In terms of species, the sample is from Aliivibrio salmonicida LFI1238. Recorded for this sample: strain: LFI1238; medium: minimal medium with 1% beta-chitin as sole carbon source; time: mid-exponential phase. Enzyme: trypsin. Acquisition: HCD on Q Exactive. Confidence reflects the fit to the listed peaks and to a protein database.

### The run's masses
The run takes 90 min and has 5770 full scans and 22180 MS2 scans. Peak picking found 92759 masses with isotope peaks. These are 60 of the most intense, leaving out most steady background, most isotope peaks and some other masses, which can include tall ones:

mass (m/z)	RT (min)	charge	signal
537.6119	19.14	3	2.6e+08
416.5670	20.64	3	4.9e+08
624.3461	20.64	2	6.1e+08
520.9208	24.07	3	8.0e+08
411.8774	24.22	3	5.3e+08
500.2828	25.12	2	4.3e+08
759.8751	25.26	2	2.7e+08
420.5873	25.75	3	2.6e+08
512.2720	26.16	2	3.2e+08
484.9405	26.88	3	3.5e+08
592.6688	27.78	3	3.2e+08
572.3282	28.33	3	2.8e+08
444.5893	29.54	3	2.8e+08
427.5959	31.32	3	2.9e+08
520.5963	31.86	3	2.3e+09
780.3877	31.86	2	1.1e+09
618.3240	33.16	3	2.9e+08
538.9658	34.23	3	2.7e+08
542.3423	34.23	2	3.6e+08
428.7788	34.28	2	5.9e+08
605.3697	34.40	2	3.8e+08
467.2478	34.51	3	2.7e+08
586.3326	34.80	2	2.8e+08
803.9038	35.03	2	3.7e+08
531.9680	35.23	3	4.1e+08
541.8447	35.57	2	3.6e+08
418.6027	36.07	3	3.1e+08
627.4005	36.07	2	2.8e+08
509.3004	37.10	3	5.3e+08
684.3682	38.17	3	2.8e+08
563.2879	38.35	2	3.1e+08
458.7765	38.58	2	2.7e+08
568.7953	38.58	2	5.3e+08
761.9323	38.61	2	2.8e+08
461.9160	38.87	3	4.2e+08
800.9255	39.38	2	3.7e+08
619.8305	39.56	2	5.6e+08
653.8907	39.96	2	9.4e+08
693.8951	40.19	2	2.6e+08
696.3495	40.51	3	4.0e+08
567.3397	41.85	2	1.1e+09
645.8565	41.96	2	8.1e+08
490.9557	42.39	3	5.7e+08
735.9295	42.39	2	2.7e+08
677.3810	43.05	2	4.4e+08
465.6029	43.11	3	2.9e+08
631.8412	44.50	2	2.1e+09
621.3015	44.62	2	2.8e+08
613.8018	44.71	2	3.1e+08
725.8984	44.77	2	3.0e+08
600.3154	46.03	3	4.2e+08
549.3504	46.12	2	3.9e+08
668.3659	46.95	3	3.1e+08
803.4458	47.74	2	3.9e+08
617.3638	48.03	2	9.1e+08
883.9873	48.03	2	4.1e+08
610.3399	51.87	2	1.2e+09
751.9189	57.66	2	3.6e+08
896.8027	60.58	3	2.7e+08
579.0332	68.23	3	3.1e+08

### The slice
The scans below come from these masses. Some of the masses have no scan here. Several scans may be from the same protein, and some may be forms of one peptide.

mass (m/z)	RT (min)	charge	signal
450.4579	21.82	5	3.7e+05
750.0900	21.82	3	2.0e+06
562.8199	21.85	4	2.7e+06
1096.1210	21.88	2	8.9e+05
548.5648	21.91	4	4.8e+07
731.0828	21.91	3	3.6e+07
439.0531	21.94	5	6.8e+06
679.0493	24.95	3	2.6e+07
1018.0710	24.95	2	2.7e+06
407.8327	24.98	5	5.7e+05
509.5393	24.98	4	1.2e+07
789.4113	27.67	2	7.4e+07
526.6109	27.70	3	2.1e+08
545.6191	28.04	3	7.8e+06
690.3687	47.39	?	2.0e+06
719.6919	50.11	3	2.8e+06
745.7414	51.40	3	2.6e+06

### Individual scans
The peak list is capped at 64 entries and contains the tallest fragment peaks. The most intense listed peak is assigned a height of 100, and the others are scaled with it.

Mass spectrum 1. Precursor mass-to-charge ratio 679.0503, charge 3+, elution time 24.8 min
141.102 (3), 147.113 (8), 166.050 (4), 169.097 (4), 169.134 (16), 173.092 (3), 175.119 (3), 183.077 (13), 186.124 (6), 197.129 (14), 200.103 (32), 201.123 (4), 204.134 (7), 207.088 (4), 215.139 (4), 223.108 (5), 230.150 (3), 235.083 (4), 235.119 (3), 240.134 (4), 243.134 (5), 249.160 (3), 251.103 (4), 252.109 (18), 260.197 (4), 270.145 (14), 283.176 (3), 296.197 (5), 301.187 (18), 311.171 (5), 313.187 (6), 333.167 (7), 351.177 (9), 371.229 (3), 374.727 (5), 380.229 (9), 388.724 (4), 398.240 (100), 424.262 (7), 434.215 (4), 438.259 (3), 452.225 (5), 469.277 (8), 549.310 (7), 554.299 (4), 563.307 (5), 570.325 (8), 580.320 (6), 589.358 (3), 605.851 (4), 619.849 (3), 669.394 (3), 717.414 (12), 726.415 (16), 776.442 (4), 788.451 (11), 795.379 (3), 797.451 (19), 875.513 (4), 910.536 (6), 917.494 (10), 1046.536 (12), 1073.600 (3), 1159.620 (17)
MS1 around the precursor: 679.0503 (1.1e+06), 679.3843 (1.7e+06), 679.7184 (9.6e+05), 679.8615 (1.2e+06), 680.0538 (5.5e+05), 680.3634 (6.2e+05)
Rank 1: HNVTKPVVSYIAGVTAPPGK (confidence 99%)
From: Succinate--CoA ligase [ADP-forming] subunit alpha (sucD, B6EHV7)
Assignments:
| m/z | ion |
|---|---|
| 398.240 | y4 |
| 797.451 | y9 |
| 252.109 | b2 |
| 301.187 | y3 |
| 726.415 | y8 |
| 169.134 | PV-CO internal |
| 197.129 | PV internal |
| 270.145 | TAP internal |
| 380.229 | y4-H2O |
| 351.177 | b3 |
| 570.325 | y6 |
| 147.113 | y1 |
| 469.277 | y5 |
| 204.134 | y2 |
| 333.167 | b3-H2O |
| 910.536 | y10 |
| 580.320 | b5 |
| 186.124 | y2-H2O |
| 563.307 | b10²⁺ |
| 223.108 | SY-CO internal |
| 296.197 | PVV internal |
| 452.225 | b4 |
| 251.103 | SY internal |
| 434.215 | b4-H2O |
| 169.097 | AP internal |
| 201.123 | VT internal |
| 388.724 | b7²⁺ |
| 776.442 | b7 |
| 235.083 | b2-NH3 |
| 554.299 | b10-H2O²⁺ |
| 875.513 | b8 |
| 283.176 | y3-H2O |
| 1073.600 | y11 |
| 173.092 | TA internal |
| 141.102 | AP-CO internal |
| 230.150 | TK internal |
| 438.259 | b8²⁺ |
| 619.849 | b11²⁺ |
| 669.394 | y7 |
Likely also present: AQLEEAGATVEIK (2+, m/z 679.86): b2 200.103, y2 260.197, b3 313.187, y5 589.358, y7 717.414, y8 788.451, y9 917.494, y10 1046.536, y11 1159.620

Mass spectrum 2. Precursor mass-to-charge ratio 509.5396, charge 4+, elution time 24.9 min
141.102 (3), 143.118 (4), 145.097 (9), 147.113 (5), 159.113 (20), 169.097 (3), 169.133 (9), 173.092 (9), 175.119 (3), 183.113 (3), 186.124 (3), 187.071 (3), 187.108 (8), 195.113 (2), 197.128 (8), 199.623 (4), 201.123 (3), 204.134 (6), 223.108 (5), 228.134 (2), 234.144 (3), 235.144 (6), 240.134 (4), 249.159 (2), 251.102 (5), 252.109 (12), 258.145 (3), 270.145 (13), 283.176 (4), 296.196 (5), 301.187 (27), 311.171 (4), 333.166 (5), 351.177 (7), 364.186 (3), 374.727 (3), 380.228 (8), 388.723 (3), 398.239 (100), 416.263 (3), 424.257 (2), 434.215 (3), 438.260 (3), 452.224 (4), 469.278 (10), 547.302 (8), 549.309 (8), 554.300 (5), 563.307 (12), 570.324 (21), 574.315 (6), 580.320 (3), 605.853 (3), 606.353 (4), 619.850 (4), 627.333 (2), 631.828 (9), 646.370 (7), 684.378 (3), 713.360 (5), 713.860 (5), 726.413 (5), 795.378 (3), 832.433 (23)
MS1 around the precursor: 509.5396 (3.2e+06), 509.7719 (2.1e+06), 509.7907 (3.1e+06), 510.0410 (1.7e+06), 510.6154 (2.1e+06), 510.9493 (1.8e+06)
The same neutral mass as scan 1, at another charge and at about the same time. Recurring here: scan 1's b11²⁺, y1, y2, y3, y4, y5, y6 and y8.
Rank 1: HNVTKPVVSYIAGVTAPPGK (confidence 99%)
From: Succinate--CoA ligase [ADP-forming] subunit alpha (sucD, B6EHV7)
Assignments:
| m/z | ion |
|---|---|
| 398.239 | y4 |
| 301.187 | y3 |
| 570.324 | y6 |
| 270.145 | TAP internal |
| 563.307 | b10²⁺ |
| 252.109 | b2 |
| 469.278 | y5 |
| 169.133 | PV-CO internal |
| 173.092 | TA internal |
| 145.097 | TA-CO internal |
| 197.128 | PV internal |
| 380.228 | y4-H2O |
| 187.108 | y2-NH3 |
| 351.177 | b3 |
| 204.134 | y2 |
| 235.144 | y5²⁺ |
| 251.102 | SY internal |
| 296.196 | PVV internal |
| 223.108 | SY-CO internal |
| 726.413 | y8 |
| 554.300 | b10-H2O²⁺ |
| 333.166 | b3-H2O |
| 147.113 | y1 |
| 199.623 | y4²⁺ |
| 240.134 | GVT-H2O internal |
| 619.850 | b11²⁺ |
| 283.176 | y3-H2O |
| 452.224 | b4 |
| 201.123 | VT internal |
| 141.102 | AP-CO internal |
| 434.215 | b4-H2O |
| 183.113 | VT-H2O internal |
| 364.186 | SYI internal |
| 186.124 | y2-H2O |
| 388.723 | b7²⁺ |
| 438.260 | b8²⁺ |
| 580.320 | b5 |
| 169.097 | AP internal |
| 258.145 | GVT internal |
| 195.113 | PP internal |
| 228.134 | AGV internal |

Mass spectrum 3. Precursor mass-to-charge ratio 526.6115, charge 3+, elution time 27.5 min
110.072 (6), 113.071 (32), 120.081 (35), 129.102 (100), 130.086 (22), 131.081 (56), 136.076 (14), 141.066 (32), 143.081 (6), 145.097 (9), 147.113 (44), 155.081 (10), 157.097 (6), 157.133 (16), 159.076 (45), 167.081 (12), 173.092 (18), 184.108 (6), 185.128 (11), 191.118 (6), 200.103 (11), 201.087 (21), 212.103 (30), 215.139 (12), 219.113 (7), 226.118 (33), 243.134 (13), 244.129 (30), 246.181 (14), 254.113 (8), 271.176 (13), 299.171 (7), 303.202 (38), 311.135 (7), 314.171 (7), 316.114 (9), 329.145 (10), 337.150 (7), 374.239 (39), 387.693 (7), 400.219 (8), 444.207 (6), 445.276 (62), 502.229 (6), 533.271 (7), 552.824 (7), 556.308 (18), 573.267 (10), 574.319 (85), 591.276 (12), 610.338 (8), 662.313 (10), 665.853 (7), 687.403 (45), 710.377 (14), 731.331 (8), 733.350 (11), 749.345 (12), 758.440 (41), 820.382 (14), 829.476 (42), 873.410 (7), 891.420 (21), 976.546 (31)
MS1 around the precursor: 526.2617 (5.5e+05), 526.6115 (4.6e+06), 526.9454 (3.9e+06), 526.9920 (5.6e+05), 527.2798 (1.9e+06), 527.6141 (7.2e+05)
Rank 1: GTAEDKFAALEAAGVK (confidence 99%)
From: Succinate--CoA ligase [ADP-forming] subunit alpha (sucD, B6EHV7)
Assignments:
| m/z | ion |
|---|---|
| 129.102 | y1-H2O |
| 574.319 | y6 |
| 445.276 | y5 |
| 131.081 | a2 |
| 687.403 | y7 |
| 159.076 | b2 |
| 147.113 | y1 |
| 829.476 | y9 |
| 758.440 | y8 |
| 374.239 | y4 |
| 303.202 | y3 |
| 120.081 | imm. F |
| 141.066 | b2-H2O |
| 976.546 | y10 |
| 244.129 | DK internal |
| 212.103 | b3-H2O |
| 130.086 | y1-NH3 |
| 891.420 | b9 |
| 201.087 | AE internal |
| 173.092 | TA internal |
| 556.308 | y6-H2O |
| 157.133 | AL-CO internal |
| 710.377 | y14²⁺ |
| 246.181 | y2 |
| 820.382 | b8 |
| 243.134 | LE internal |
| 215.139 | LE-CO internal |
| 749.345 | b7 |
| 185.128 | AL internal |
| 200.103 | AAG internal |
| 329.145 | EAAG internal |
| 155.081 | TA-H2O internal |
| 145.097 | TA-CO internal |
| 316.114 | AED internal |
| 610.338 | y12²⁺ |
| 731.331 | b7-H2O |
| 314.171 | ALE internal |
| 552.824 | y11²⁺ |
| 219.113 | FA internal |
| 299.171 | AAGV internal |
| 873.410 | b9-H2O |
| 665.853 | y13-H2O²⁺ |
| 143.081 | AA internal |
| 191.118 | FA-CO internal |
| 157.097 | GV internal |
| 444.207 | AEDK internal |

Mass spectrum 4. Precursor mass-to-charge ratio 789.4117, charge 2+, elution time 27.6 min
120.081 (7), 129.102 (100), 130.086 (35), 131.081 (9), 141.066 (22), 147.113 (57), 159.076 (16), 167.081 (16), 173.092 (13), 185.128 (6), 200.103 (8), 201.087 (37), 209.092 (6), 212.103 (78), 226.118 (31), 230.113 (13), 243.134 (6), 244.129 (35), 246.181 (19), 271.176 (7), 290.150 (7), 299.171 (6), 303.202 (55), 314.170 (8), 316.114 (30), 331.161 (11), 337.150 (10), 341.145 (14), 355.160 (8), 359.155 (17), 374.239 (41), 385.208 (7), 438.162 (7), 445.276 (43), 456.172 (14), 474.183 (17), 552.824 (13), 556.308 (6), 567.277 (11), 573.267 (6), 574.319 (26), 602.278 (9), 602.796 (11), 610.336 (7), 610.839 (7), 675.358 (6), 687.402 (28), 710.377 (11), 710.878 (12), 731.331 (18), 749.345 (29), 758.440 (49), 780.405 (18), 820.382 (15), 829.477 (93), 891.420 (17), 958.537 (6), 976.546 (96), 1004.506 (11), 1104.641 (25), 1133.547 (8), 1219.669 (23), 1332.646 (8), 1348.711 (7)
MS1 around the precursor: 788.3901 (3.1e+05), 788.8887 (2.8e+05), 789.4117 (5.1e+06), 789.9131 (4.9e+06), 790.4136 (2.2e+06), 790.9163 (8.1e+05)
The same neutral mass as scan 3, at another charge and at about the same time. Recurring here: that scan's y6, y7, y8, y9, y10, y11²⁺, y12²⁺ and y14²⁺.
Rank 1: GTAEDKFAALEAAGVK (confidence 99%)
From: Succinate--CoA ligase [ADP-forming] subunit alpha (sucD, B6EHV7)
Assignments:
| m/z | ion |
|---|---|
| 129.102 | y1-H2O |
| 976.546 | y10 |
| 829.477 | y9 |
| 212.103 | b3-H2O |
| 147.113 | y1 |
| 303.202 | y3 |
| 758.440 | y8 |
| 445.276 | y5 |
| 374.239 | y4 |
| 201.087 | AE internal |
| 130.086 | y1-NH3 |
| 244.129 | DK internal |
| 316.114 | AED internal |
| 749.345 | b7 |
| 687.402 | y7 |
| 574.319 | y6 |
| 1104.641 | y11 |
| 1219.669 | y12 |
| 141.066 | b2-H2O |
| 246.181 | y2 |
| 780.405 | parent-H2O²⁺ |
| 731.331 | b7-H2O |
| 474.183 | b5 |
| 891.420 | b9 |
| 359.155 | b4 |
| 159.076 | b2 |
| 820.382 | b8 |
| 456.172 | b5-H2O |
| 341.145 | b4-H2O |
| 173.092 | TA internal |
| 552.824 | y11²⁺ |
| 230.113 | b3 |
| 710.878 | y14²⁺+i |
| 1004.506 | b10 |
| 710.377 | y14²⁺ |
| 567.277 | b11²⁺ |
| 331.161 | a4 |
| 602.796 | b12²⁺ |
| 131.081 | a2 |
| 602.278 | b6 |
| 1133.547 | b11 |
| 314.170 | ALE internal |
| 1332.646 | b14 |
| 200.103 | AAG internal |
| 610.839 | y12²⁺+i |
| 610.336 | y12²⁺ |
| 1348.711 | y13 |
| 120.081 | imm. F |
| 290.150 | FAA internal |
| 385.208 | AALE internal |
| 958.537 | y10-H2O |
| 299.171 | AAGV internal |
| 243.134 | LE internal |
| 185.128 | AL internal |
| 556.308 | y6-H2O |

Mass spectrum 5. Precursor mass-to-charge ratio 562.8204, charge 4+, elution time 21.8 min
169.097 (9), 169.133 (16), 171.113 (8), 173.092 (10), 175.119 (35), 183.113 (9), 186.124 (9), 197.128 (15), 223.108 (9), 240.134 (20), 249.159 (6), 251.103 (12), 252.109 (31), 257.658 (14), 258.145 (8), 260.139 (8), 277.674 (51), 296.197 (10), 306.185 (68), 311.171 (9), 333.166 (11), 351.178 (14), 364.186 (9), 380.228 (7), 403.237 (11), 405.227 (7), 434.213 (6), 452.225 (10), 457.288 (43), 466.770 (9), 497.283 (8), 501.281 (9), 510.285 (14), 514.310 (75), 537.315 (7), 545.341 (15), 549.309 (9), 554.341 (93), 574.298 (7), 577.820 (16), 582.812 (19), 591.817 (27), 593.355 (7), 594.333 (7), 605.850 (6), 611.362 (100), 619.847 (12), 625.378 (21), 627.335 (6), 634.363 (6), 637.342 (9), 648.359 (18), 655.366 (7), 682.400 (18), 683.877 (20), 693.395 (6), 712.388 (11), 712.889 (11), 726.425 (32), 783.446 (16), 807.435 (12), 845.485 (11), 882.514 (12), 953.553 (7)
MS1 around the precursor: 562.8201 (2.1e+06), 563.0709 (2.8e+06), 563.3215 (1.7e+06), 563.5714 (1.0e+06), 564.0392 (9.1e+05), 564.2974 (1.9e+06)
Compared with scan 2, the neutral mass is about 213.12 Da heavier. Recurring here: that scan's b2, b3 and b4.
Rank 1: HNVTK[Carbamidomethyl]PVVSYIAGVTAPPGKR (confidence 90%)
From: Succinate--CoA ligase [ADP-forming] subunit alpha (sucD, B6EHV7)
Assignments:
| m/z | ion |
|---|---|
| 554.341 | y5 |
| 277.674 | y5²⁺ |
| 457.288 | y4 |
| 175.119 | y1 |
| 726.425 | y7 |
| 252.109 | b2 |
| 591.817 | b10²⁺ |
| 625.378 | y6 |
| 240.134 | GVT-H2O internal |
| 683.877 | b12²⁺ |
| 582.812 | b10-H2O²⁺ |
| 648.359 | b11²⁺ |
| 169.133 | PV-CO internal |
| 197.128 | PV internal |
| 351.178 | b3 |
| 510.285 | b9²⁺ |
| 251.103 | SY internal |
| 882.514 | y9 |
| 712.889 | b13²⁺+i |
| 333.166 | b3-H2O |
| 712.388 | b13²⁺ |
| 173.092 | TA internal |
| 296.197 | PVV internal |
| 452.225 | b4 |
| 364.186 | SYI internal |
| 466.770 | b8²⁺ |
| 169.097 | AP internal |
| 501.281 | b9-H2O²⁺ |
| 637.342 | b5 |
| 186.124 | GK internal |
| 223.108 | SY-CO internal |
| 258.145 | GVT internal |
| 953.553 | y10 |
| 380.228 | PPGK internal |
| 537.315 | y5-NH3 |
| 434.213 | b4-H2O |

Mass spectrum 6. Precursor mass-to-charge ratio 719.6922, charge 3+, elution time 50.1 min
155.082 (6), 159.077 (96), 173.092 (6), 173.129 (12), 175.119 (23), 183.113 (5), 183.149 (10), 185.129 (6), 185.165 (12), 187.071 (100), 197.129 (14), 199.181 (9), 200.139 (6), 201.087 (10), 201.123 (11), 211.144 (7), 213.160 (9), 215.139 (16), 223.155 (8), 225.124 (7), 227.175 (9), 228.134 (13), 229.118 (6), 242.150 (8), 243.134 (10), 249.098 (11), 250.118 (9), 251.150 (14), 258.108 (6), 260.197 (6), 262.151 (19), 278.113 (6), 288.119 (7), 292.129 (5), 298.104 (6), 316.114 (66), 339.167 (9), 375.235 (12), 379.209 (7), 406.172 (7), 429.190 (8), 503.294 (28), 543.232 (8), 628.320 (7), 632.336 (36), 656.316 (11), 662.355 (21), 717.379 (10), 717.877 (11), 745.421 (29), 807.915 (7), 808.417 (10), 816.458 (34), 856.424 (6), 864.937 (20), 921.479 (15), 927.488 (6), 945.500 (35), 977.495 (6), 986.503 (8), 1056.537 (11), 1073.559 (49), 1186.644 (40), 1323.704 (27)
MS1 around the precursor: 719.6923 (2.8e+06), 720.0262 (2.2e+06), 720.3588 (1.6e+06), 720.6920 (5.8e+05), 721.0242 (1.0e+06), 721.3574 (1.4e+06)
Rank 1: DAELNYQHLQEALEQISR (confidence 99%)
From: Membrane associated sulfatase (VSAL_I0181, B6EPD8)
Assignments:
| m/z | ion |
|---|---|
| 187.071 | b2 |
| 159.077 | a2 |
| 316.114 | b3 |
| 1073.559 | y9 |
| 1186.644 | y10 |
| 632.336 | y5 |
| 945.500 | y8 |
| 816.458 | y7 |
| 745.421 | y6 |
| 503.294 | y4 |
| 1323.704 | y11 |
| 175.119 | y1 |
| 662.355 | y11²⁺ |
| 864.937 | y14²⁺ |
| 262.151 | y2 |
| 215.139 | EL-CO internal |
| 921.479 | y15²⁺ |
| 251.150 | HL internal |
| 228.134 | LN internal |
| 375.235 | y3 |
| 173.129 | IS-CO internal |
| 717.877 | y12-NH3²⁺ |
| 201.123 | IS internal |
| 1056.537 | y9-NH3 |
| 243.134 | EL internal |
| 808.417 | y13²⁺+i |
| 717.379 | y12-H2O²⁺ |
| 201.087 | AE internal |
| 250.118 | NY-CO internal |
| 223.155 | HL-CO internal |
| 429.190 | YQH internal |
| 543.232 | NYQH internal |
| 242.150 | LQ internal |
| 225.124 | EL-H2O internal |
| 406.172 | NYQ internal |
| 288.119 | a3 |
| 379.209 | QHL internal |
| 807.915 | y13²⁺ |
| 278.113 | NY internal |
| 856.424 | y14-NH3²⁺ |
| 298.104 | b3-H2O |
| 258.108 | QE internal |
| 927.488 | y8-H2O |
| 977.495 | y16-NH3²⁺ |
| 185.129 | AL internal |
| 200.139 | LN-CO internal |
| 173.092 | AE-CO internal |
| 183.113 | IS-H2O internal |
| 292.129 | YQ internal |

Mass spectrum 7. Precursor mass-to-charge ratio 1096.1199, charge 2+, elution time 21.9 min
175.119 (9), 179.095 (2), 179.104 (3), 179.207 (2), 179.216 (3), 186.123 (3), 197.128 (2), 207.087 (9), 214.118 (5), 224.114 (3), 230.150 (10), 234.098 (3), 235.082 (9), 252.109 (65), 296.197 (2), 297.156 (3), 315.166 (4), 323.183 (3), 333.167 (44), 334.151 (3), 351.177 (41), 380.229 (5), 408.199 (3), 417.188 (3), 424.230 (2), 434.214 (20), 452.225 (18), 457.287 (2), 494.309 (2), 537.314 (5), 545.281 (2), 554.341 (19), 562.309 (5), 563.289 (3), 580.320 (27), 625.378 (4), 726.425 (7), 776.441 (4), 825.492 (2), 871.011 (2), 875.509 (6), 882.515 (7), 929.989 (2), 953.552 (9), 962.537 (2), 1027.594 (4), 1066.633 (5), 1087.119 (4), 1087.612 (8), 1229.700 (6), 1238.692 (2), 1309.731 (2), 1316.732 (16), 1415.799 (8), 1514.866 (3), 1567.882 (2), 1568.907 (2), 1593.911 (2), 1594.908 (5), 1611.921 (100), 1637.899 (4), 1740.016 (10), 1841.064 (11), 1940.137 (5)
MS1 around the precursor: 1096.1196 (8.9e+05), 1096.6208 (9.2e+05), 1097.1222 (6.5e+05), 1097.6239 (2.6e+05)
Relative to scan 5, this peptide measures about 57.03 Da lighter. Shared peaks include that scan's b4, y1, y4, y5, y6, y7, y9 and y10. Moved by the same mass: that scan's b5 to 580.320.
Rank 1: HNVTKPVVSYIAGVTAPPGKR (confidence 99%)
From: Succinate--CoA ligase [ADP-forming] subunit alpha (sucD, B6EHV7)
Assignments:
| m/z | ion |
|---|---|
| 1611.921 | y16 |
| 252.109 | b2 |
| 333.167 | b3-H2O |
| 351.177 | b3 |
| 580.320 | b5 |
| 434.214 | b4-H2O |
| 554.341 | y5 |
| 452.225 | b4 |
| 1316.732 | y13 |
| 1841.064 | y18 |
| 1740.016 | y17 |
| 230.150 | TK internal |
| 235.082 | b2-NH3 |
| 953.552 | y10 |
| 175.119 | y1 |
| 1415.799 | y14 |
| 1087.612 | parent-NH3²⁺ |
| 882.515 | y9 |
| 726.425 | y7 |
| 875.509 | b8 |
| 1229.700 | y12 |
| 537.314 | y5-NH3 |
| 1940.137 | y19 |
| 1594.908 | y16-NH3 |
| 380.229 | PPGK internal |
| 214.118 | NV internal |
| 1066.633 | y11 |
| 562.309 | b5-H2O |
| 625.378 | y6 |
| 1637.899 | b16 |
| 315.166 | NVT internal |
| 1087.119 | parent-H2O²⁺ |
| 1027.594 | y20²⁺ |
| 776.441 | b7 |
| 186.123 | GK internal |
| 234.098 | b2-H2O |
| 224.114 | a2 |
| 563.289 | b5-NH3 |
| 297.156 | NVT-H2O internal |
| 1514.866 | y15 |
| 334.151 | b3-NH3 |
| 323.183 | a3 |
| 1238.692 | b11 |
| 296.197 | PVV internal |
| 1309.731 | b12 |
| 1593.911 | y16-H2O |
| 457.287 | y4 |
| 825.492 | y8 |
| 197.128 | PV internal |
| 424.230 | a4 |
| 962.537 | b9 |

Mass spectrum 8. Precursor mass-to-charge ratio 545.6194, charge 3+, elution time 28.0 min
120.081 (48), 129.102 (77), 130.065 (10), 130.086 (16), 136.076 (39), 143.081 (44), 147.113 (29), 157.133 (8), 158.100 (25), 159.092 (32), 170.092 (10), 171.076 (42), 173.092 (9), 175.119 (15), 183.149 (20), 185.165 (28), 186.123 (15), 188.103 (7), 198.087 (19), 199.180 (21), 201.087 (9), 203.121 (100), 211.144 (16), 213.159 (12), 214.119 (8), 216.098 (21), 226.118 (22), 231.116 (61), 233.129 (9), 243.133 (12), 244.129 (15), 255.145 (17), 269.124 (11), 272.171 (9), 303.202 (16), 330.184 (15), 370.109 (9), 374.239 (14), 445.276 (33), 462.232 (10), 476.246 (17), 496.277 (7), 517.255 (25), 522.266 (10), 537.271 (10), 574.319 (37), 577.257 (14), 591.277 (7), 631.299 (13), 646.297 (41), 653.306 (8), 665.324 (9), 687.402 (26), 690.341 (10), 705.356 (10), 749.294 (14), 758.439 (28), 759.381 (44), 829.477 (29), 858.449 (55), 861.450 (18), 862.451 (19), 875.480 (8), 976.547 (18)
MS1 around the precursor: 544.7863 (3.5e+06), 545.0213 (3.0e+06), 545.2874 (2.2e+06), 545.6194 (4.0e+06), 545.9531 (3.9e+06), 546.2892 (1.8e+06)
Compared with scan 3, this peptide measures about 57.02 Da heavier. Recurring here: that scan's y3, y4, y5, y6, y7, y8, y9 and y10. Shifted by that mass: that scan's b2 to 216.098.
Rank 1: [Carbamidomethyl]-GTAEDKFAALEAAGVK (confidence 70%)
From: Succinate--CoA ligase [ADP-forming] subunit alpha (sucD, B6EHV7), if the peptide is right
Assignments:
| m/z | ion |
|---|---|
| 129.102 | y1-H2O |
| 120.081 | imm. F |
| 574.319 | y6 |
| 445.276 | y5 |
| 147.113 | y1 |
| 829.477 | y9 |
| 758.439 | y8 |
| 687.402 | y7 |
| 216.098 | b2 |
| 198.087 | b2-H2O |
| 976.547 | y10 |
| 130.086 | y1-NH3 |
| 303.202 | y3 |
| 374.239 | y4 |
| 269.124 | b3-H2O |
| 522.266 | b10-H2O²⁺ |
| 462.232 | DKFA internal |
| 188.103 | a2 |

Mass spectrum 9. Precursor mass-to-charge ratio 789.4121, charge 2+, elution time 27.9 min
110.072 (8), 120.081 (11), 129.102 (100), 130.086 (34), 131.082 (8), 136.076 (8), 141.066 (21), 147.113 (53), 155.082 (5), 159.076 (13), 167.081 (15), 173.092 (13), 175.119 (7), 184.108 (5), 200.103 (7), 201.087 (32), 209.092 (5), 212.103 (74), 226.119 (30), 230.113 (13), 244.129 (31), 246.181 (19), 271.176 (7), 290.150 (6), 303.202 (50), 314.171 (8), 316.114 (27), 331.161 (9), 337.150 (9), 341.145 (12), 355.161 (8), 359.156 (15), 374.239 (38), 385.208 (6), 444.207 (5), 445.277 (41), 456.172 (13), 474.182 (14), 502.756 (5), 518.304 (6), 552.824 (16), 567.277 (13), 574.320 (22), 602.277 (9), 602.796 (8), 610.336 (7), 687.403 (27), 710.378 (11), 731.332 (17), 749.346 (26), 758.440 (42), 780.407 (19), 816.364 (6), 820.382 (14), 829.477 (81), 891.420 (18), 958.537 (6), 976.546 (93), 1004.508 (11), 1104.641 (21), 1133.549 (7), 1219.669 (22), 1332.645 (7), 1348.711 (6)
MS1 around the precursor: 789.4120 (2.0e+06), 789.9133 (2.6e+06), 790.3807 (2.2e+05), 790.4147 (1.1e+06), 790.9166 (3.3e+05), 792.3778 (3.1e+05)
Same precursor as scan 4 and at about the same time. Recurring here: scan 4's y9, y10, y11, y11²⁺, y12, y12²⁺, y13 and y14²⁺.
Rank 1: GTAEDKFAALEAAGVK (confidence 99%)
From: Succinate--CoA ligase [ADP-forming] subunit alpha (sucD, B6EHV7)
Assignments:
| m/z | ion |
|---|---|
| 129.102 | y1-H2O |
| 976.546 | y10 |
| 829.477 | y9 |
| 212.103 | b3-H2O |
| 147.113 | y1 |
| 303.202 | y3 |
| 758.440 | y8 |
| 445.277 | y5 |
| 374.239 | y4 |
| 130.086 | y1-NH3 |
| 201.087 | AE internal |
| 244.129 | DK internal |
| 687.403 | y7 |
| 316.114 | AED internal |
| 749.346 | b7 |
| 1219.669 | y12 |
| 574.320 | y6 |
| 141.066 | b2-H2O |
| 1104.641 | y11 |
| 246.181 | y2 |
| 780.407 | parent-H2O²⁺ |
| 891.420 | b9 |
| 731.332 | b7-H2O |
| 552.824 | y11²⁺ |
| 359.156 | b4 |
| 474.182 | b5 |
| 820.382 | b8 |
| 159.076 | b2 |
| 456.172 | b5-H2O |
| 230.113 | b3 |
| 173.092 | TA internal |
| 567.277 | b11²⁺ |
| 341.145 | b4-H2O |
| 710.378 | y14²⁺ |
| 1004.508 | b10 |
| 120.081 | imm. F |
| 602.277 | b6 |
| 331.161 | a4 |
| 602.796 | b12²⁺ |
| 314.171 | ALE internal |
| 131.082 | a2 |
| 200.103 | AAG internal |
| 1133.549 | b11 |
| 1332.645 | b14 |
| 610.336 | y12²⁺ |
| 1348.711 | y13 |
| 290.150 | FAA internal |
| 385.208 | AALE internal |
| 958.537 | y10-H2O |
| 155.082 | TA-H2O internal |
| 444.207 | AEDK internal |
| 502.756 | b10²⁺ |

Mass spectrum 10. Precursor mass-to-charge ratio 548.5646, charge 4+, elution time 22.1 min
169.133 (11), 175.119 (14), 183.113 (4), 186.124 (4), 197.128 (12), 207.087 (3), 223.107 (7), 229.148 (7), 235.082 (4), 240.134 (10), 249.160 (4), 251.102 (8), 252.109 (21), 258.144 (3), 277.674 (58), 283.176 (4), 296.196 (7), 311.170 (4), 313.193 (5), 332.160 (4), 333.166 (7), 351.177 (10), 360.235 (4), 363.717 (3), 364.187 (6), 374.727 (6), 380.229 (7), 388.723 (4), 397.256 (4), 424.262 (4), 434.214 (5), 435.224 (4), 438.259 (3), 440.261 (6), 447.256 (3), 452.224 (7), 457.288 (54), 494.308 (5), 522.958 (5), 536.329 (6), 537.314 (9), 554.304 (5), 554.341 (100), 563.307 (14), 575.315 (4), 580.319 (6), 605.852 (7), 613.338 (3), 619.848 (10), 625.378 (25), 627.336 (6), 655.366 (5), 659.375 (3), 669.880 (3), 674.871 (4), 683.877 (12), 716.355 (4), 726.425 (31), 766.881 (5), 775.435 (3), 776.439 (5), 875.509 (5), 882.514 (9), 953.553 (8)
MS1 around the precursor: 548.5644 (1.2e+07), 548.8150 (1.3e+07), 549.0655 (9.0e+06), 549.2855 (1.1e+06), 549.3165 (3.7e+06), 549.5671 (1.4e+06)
Same neutral mass as scan 7, in a different charge state and at about the same time. The peaks in common include that scan's b8, y1, y4, y5, y6, y7, y9 and y10.
Rank 1: HNVTKPVVSYIAGVTAPPGKR (confidence 99%)
From: Succinate--CoA ligase [ADP-forming] subunit alpha (sucD, B6EHV7)
Assignments:
| m/z | ion |
|---|---|
| 554.341 | y5 |
| 277.674 | y5²⁺ |
| 457.288 | y4 |
| 726.425 | y7 |
| 625.378 | y6 |
| 252.109 | b2 |
| 175.119 | y1 |
| 563.307 | b10²⁺ |
| 683.877 | b13²⁺ |
| 197.128 | PV internal |
| 169.133 | PV-CO internal |
| 619.848 | b11²⁺ |
| 351.177 | b3 |
| 240.134 | GVT-H2O internal |
| 882.514 | y9 |
| 537.314 | y5-NH3 |
| 251.102 | SY internal |
| 953.553 | y10 |
| 333.166 | b3-H2O |
| 380.229 | PPGK internal |
| 223.107 | SY-CO internal |
| 452.224 | b4 |
| 296.196 | PVV internal |
| 229.148 | y4²⁺ |
| 440.261 | y4-NH3 |
| 364.187 | SYI internal |
| 580.319 | b5 |
| 313.193 | y6²⁺ |
| 434.214 | b4-H2O |
| 655.366 | b12²⁺ |
| 554.304 | b10-H2O²⁺ |
| 875.509 | b8 |
| 776.439 | b7 |
| 522.958 | b15³⁺ |
| 283.176 | PGK internal |
| 435.224 | SYIA internal |
| 186.124 | GK internal |
| 674.871 | b13-H2O²⁺ |
| 360.235 | y3 |
| 388.723 | b7²⁺ |
| 235.082 | b2-NH3 |
| 659.375 | PVVSYI internal |
| 258.144 | GVT internal |
| 438.259 | b8²⁺ |
| 363.717 | y7²⁺ |

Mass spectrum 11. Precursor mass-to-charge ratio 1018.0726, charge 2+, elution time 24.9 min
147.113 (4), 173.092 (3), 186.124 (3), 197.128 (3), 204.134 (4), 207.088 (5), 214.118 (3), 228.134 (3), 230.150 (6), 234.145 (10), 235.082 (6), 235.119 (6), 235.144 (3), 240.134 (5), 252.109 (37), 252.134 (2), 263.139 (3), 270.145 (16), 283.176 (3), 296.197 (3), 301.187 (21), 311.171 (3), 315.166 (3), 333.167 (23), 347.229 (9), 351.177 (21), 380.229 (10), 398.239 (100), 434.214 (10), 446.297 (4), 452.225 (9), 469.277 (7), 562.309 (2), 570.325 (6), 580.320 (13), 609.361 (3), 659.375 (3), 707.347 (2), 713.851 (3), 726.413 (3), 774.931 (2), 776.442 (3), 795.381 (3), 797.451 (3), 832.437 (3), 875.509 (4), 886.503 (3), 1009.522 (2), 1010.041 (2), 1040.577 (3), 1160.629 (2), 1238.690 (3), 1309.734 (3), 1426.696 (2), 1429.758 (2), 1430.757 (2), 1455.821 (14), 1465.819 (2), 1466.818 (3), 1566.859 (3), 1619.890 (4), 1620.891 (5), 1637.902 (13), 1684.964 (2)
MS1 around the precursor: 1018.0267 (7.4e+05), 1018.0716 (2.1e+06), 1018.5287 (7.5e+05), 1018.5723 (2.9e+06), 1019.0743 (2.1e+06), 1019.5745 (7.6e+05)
Same neutral mass as scan 2, in a different charge state and at about the same time. The peaks in common include scan 2's b5, y1, y2, y3, y4, y5, y6 and y8.
Rank 1: HNVTKPVVSYIAGVTAPPGK (confidence 99%)
From: Succinate--CoA ligase [ADP-forming] subunit alpha (sucD, B6EHV7)
Assignments:
| m/z | ion |
|---|---|
| 398.239 | y4 |
| 252.109 | b2 |
| 333.167 | b3-H2O |
| 351.177 | b3 |
| 301.187 | y3 |
| 270.145 | TAP internal |
| 1455.821 | y15 |
| 580.320 | b5 |
| 1637.902 | b16 |
| 434.214 | b4-H2O |
| 380.229 | y4-H2O |
| 452.225 | b4 |
| 469.277 | y5 |
| 570.325 | y6 |
| 235.082 | b2-NH3 |
| 230.150 | TK internal |
| 1620.891 | b16-H2O+i |
| 1619.890 | b16-H2O |
| 147.113 | y1 |
| 204.134 | y2 |
| 875.509 | b8 |
| 797.451 | y9 |
| 214.118 | NV internal |
| 283.176 | y3-H2O |
| 726.413 | y8 |
| 1466.818 | b14+i |
| 296.197 | PVV internal |
| 659.375 | PVVSYI internal |
| 1238.690 | b11 |
| 173.092 | TA internal |
| 228.134 | AGV internal |
| 1566.859 | b15 |
| 315.166 | NVT internal |
| 197.128 | PV internal |
| 1309.734 | b12 |
| 776.442 | b7 |
| 186.124 | y2-H2O |
| 1465.819 | b14 |
| 252.134 | PPG internal |
| 1160.629 | y12 |
| 1684.964 | y17 |
| 562.309 | b5-H2O |
| 774.931 | b15-H2O²⁺ |
Likely also present: GSINPHTKFESEVYVLSK (2+, m/z 1018.03): y2 234.145, y3 347.229, y4 446.297, y5 609.361, b7 707.347, b13 1426.696, y12 1429.758

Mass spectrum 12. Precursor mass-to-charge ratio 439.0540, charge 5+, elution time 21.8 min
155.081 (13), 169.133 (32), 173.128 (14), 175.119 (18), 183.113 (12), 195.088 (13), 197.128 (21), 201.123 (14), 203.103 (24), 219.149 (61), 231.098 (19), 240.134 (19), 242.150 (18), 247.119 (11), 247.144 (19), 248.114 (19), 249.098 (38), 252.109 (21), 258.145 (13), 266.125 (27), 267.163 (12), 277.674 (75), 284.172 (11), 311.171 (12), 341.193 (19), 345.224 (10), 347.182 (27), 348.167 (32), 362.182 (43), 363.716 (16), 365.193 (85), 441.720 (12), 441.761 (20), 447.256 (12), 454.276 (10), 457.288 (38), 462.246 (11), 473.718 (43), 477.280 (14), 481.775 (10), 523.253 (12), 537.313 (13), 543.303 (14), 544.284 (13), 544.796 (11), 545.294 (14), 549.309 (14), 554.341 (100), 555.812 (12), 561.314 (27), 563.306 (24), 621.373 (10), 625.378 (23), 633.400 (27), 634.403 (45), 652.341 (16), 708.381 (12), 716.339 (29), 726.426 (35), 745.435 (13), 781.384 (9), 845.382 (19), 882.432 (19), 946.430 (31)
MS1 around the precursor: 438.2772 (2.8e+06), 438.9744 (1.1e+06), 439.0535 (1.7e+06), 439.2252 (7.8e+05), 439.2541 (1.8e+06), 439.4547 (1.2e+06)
The same neutral mass as scan 10, in a different charge state and at about the same time. Recurring here: scan 10's b10²⁺, y1, y4, y5, y5²⁺, y6, y7 and y7²⁺.
Rank 1: HNVTKPVVSYIAGVTAPPGKR (confidence 99%)
From: Succinate--CoA ligase [ADP-forming] subunit alpha (sucD, B6EHV7)
Assignments:
| m/z | ion |
|---|---|
| 554.341 | y5 |
| 277.674 | y5²⁺ |
| 457.288 | y4 |
| 726.426 | y7 |
| 563.306 | b10²⁺ |
| 625.378 | y6 |
| 252.109 | b2 |
| 441.761 | y9²⁺ |
| 240.134 | GVT-H2O internal |
| 175.119 | y1 |
| 242.150 | IAG internal |
| 363.716 | y7²⁺ |
| 477.280 | y10²⁺ |
| 537.313 | y5-NH3 |
| 258.145 | GVT internal |
| 481.775 | b9²⁺ |
Likely also present: QHVPVFVTEDM[Oxidation]IGHK (4+, m/z 438.97): b2 266.125, y2 284.172, y3 341.193, b3 365.193, y4 454.276, b4 462.246, b5 561.314, b6 708.381, y6 716.339, y7 845.382, y8 946.430

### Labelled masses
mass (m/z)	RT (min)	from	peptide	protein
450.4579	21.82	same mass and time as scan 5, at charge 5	HNVTK[Carbamidomethyl]PVVSYIAGVTAPPGKR	sucD
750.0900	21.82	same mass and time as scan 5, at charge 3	HNVTK[Carbamidomethyl]PVVSYIAGVTAPPGKR	sucD
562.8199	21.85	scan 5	HNVTK[Carbamidomethyl]PVVSYIAGVTAPPGKR	sucD
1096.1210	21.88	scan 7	HNVTKPVVSYIAGVTAPPGKR	sucD
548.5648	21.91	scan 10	HNVTKPVVSYIAGVTAPPGKR	sucD
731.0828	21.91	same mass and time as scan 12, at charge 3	HNVTKPVVSYIAGVTAPPGKR	sucD
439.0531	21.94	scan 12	HNVTKPVVSYIAGVTAPPGKR	sucD
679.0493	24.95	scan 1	HNVTKPVVSYIAGVTAPPGK	sucD
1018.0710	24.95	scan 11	HNVTKPVVSYIAGVTAPPGK	sucD
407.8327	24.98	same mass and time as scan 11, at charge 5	HNVTKPVVSYIAGVTAPPGK	sucD
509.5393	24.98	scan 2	HNVTKPVVSYIAGVTAPPGK	sucD
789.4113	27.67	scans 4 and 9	GTAEDKFAALEAAGVK	sucD
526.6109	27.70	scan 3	GTAEDKFAALEAAGVK	sucD
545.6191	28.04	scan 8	[Carbamidomethyl]-GTAEDKFAALEAAGVK (uncertain)	sucD, if the peptide is right
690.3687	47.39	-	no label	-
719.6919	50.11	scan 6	DAELNYQHLQEALEQISR	Membrane associated sulfatase (B6EPD8)
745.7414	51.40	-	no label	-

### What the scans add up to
- Scans 1, 2, 3, 4, 5, 7, 9, 10, 11 and 12: 3 peptides of Succinate--CoA ligase [ADP-forming] subunit alpha (sucD, B6EHV7). These scans cover residues 224-244 and 257-272 of its 290 residues. Scan 8 may belong here too.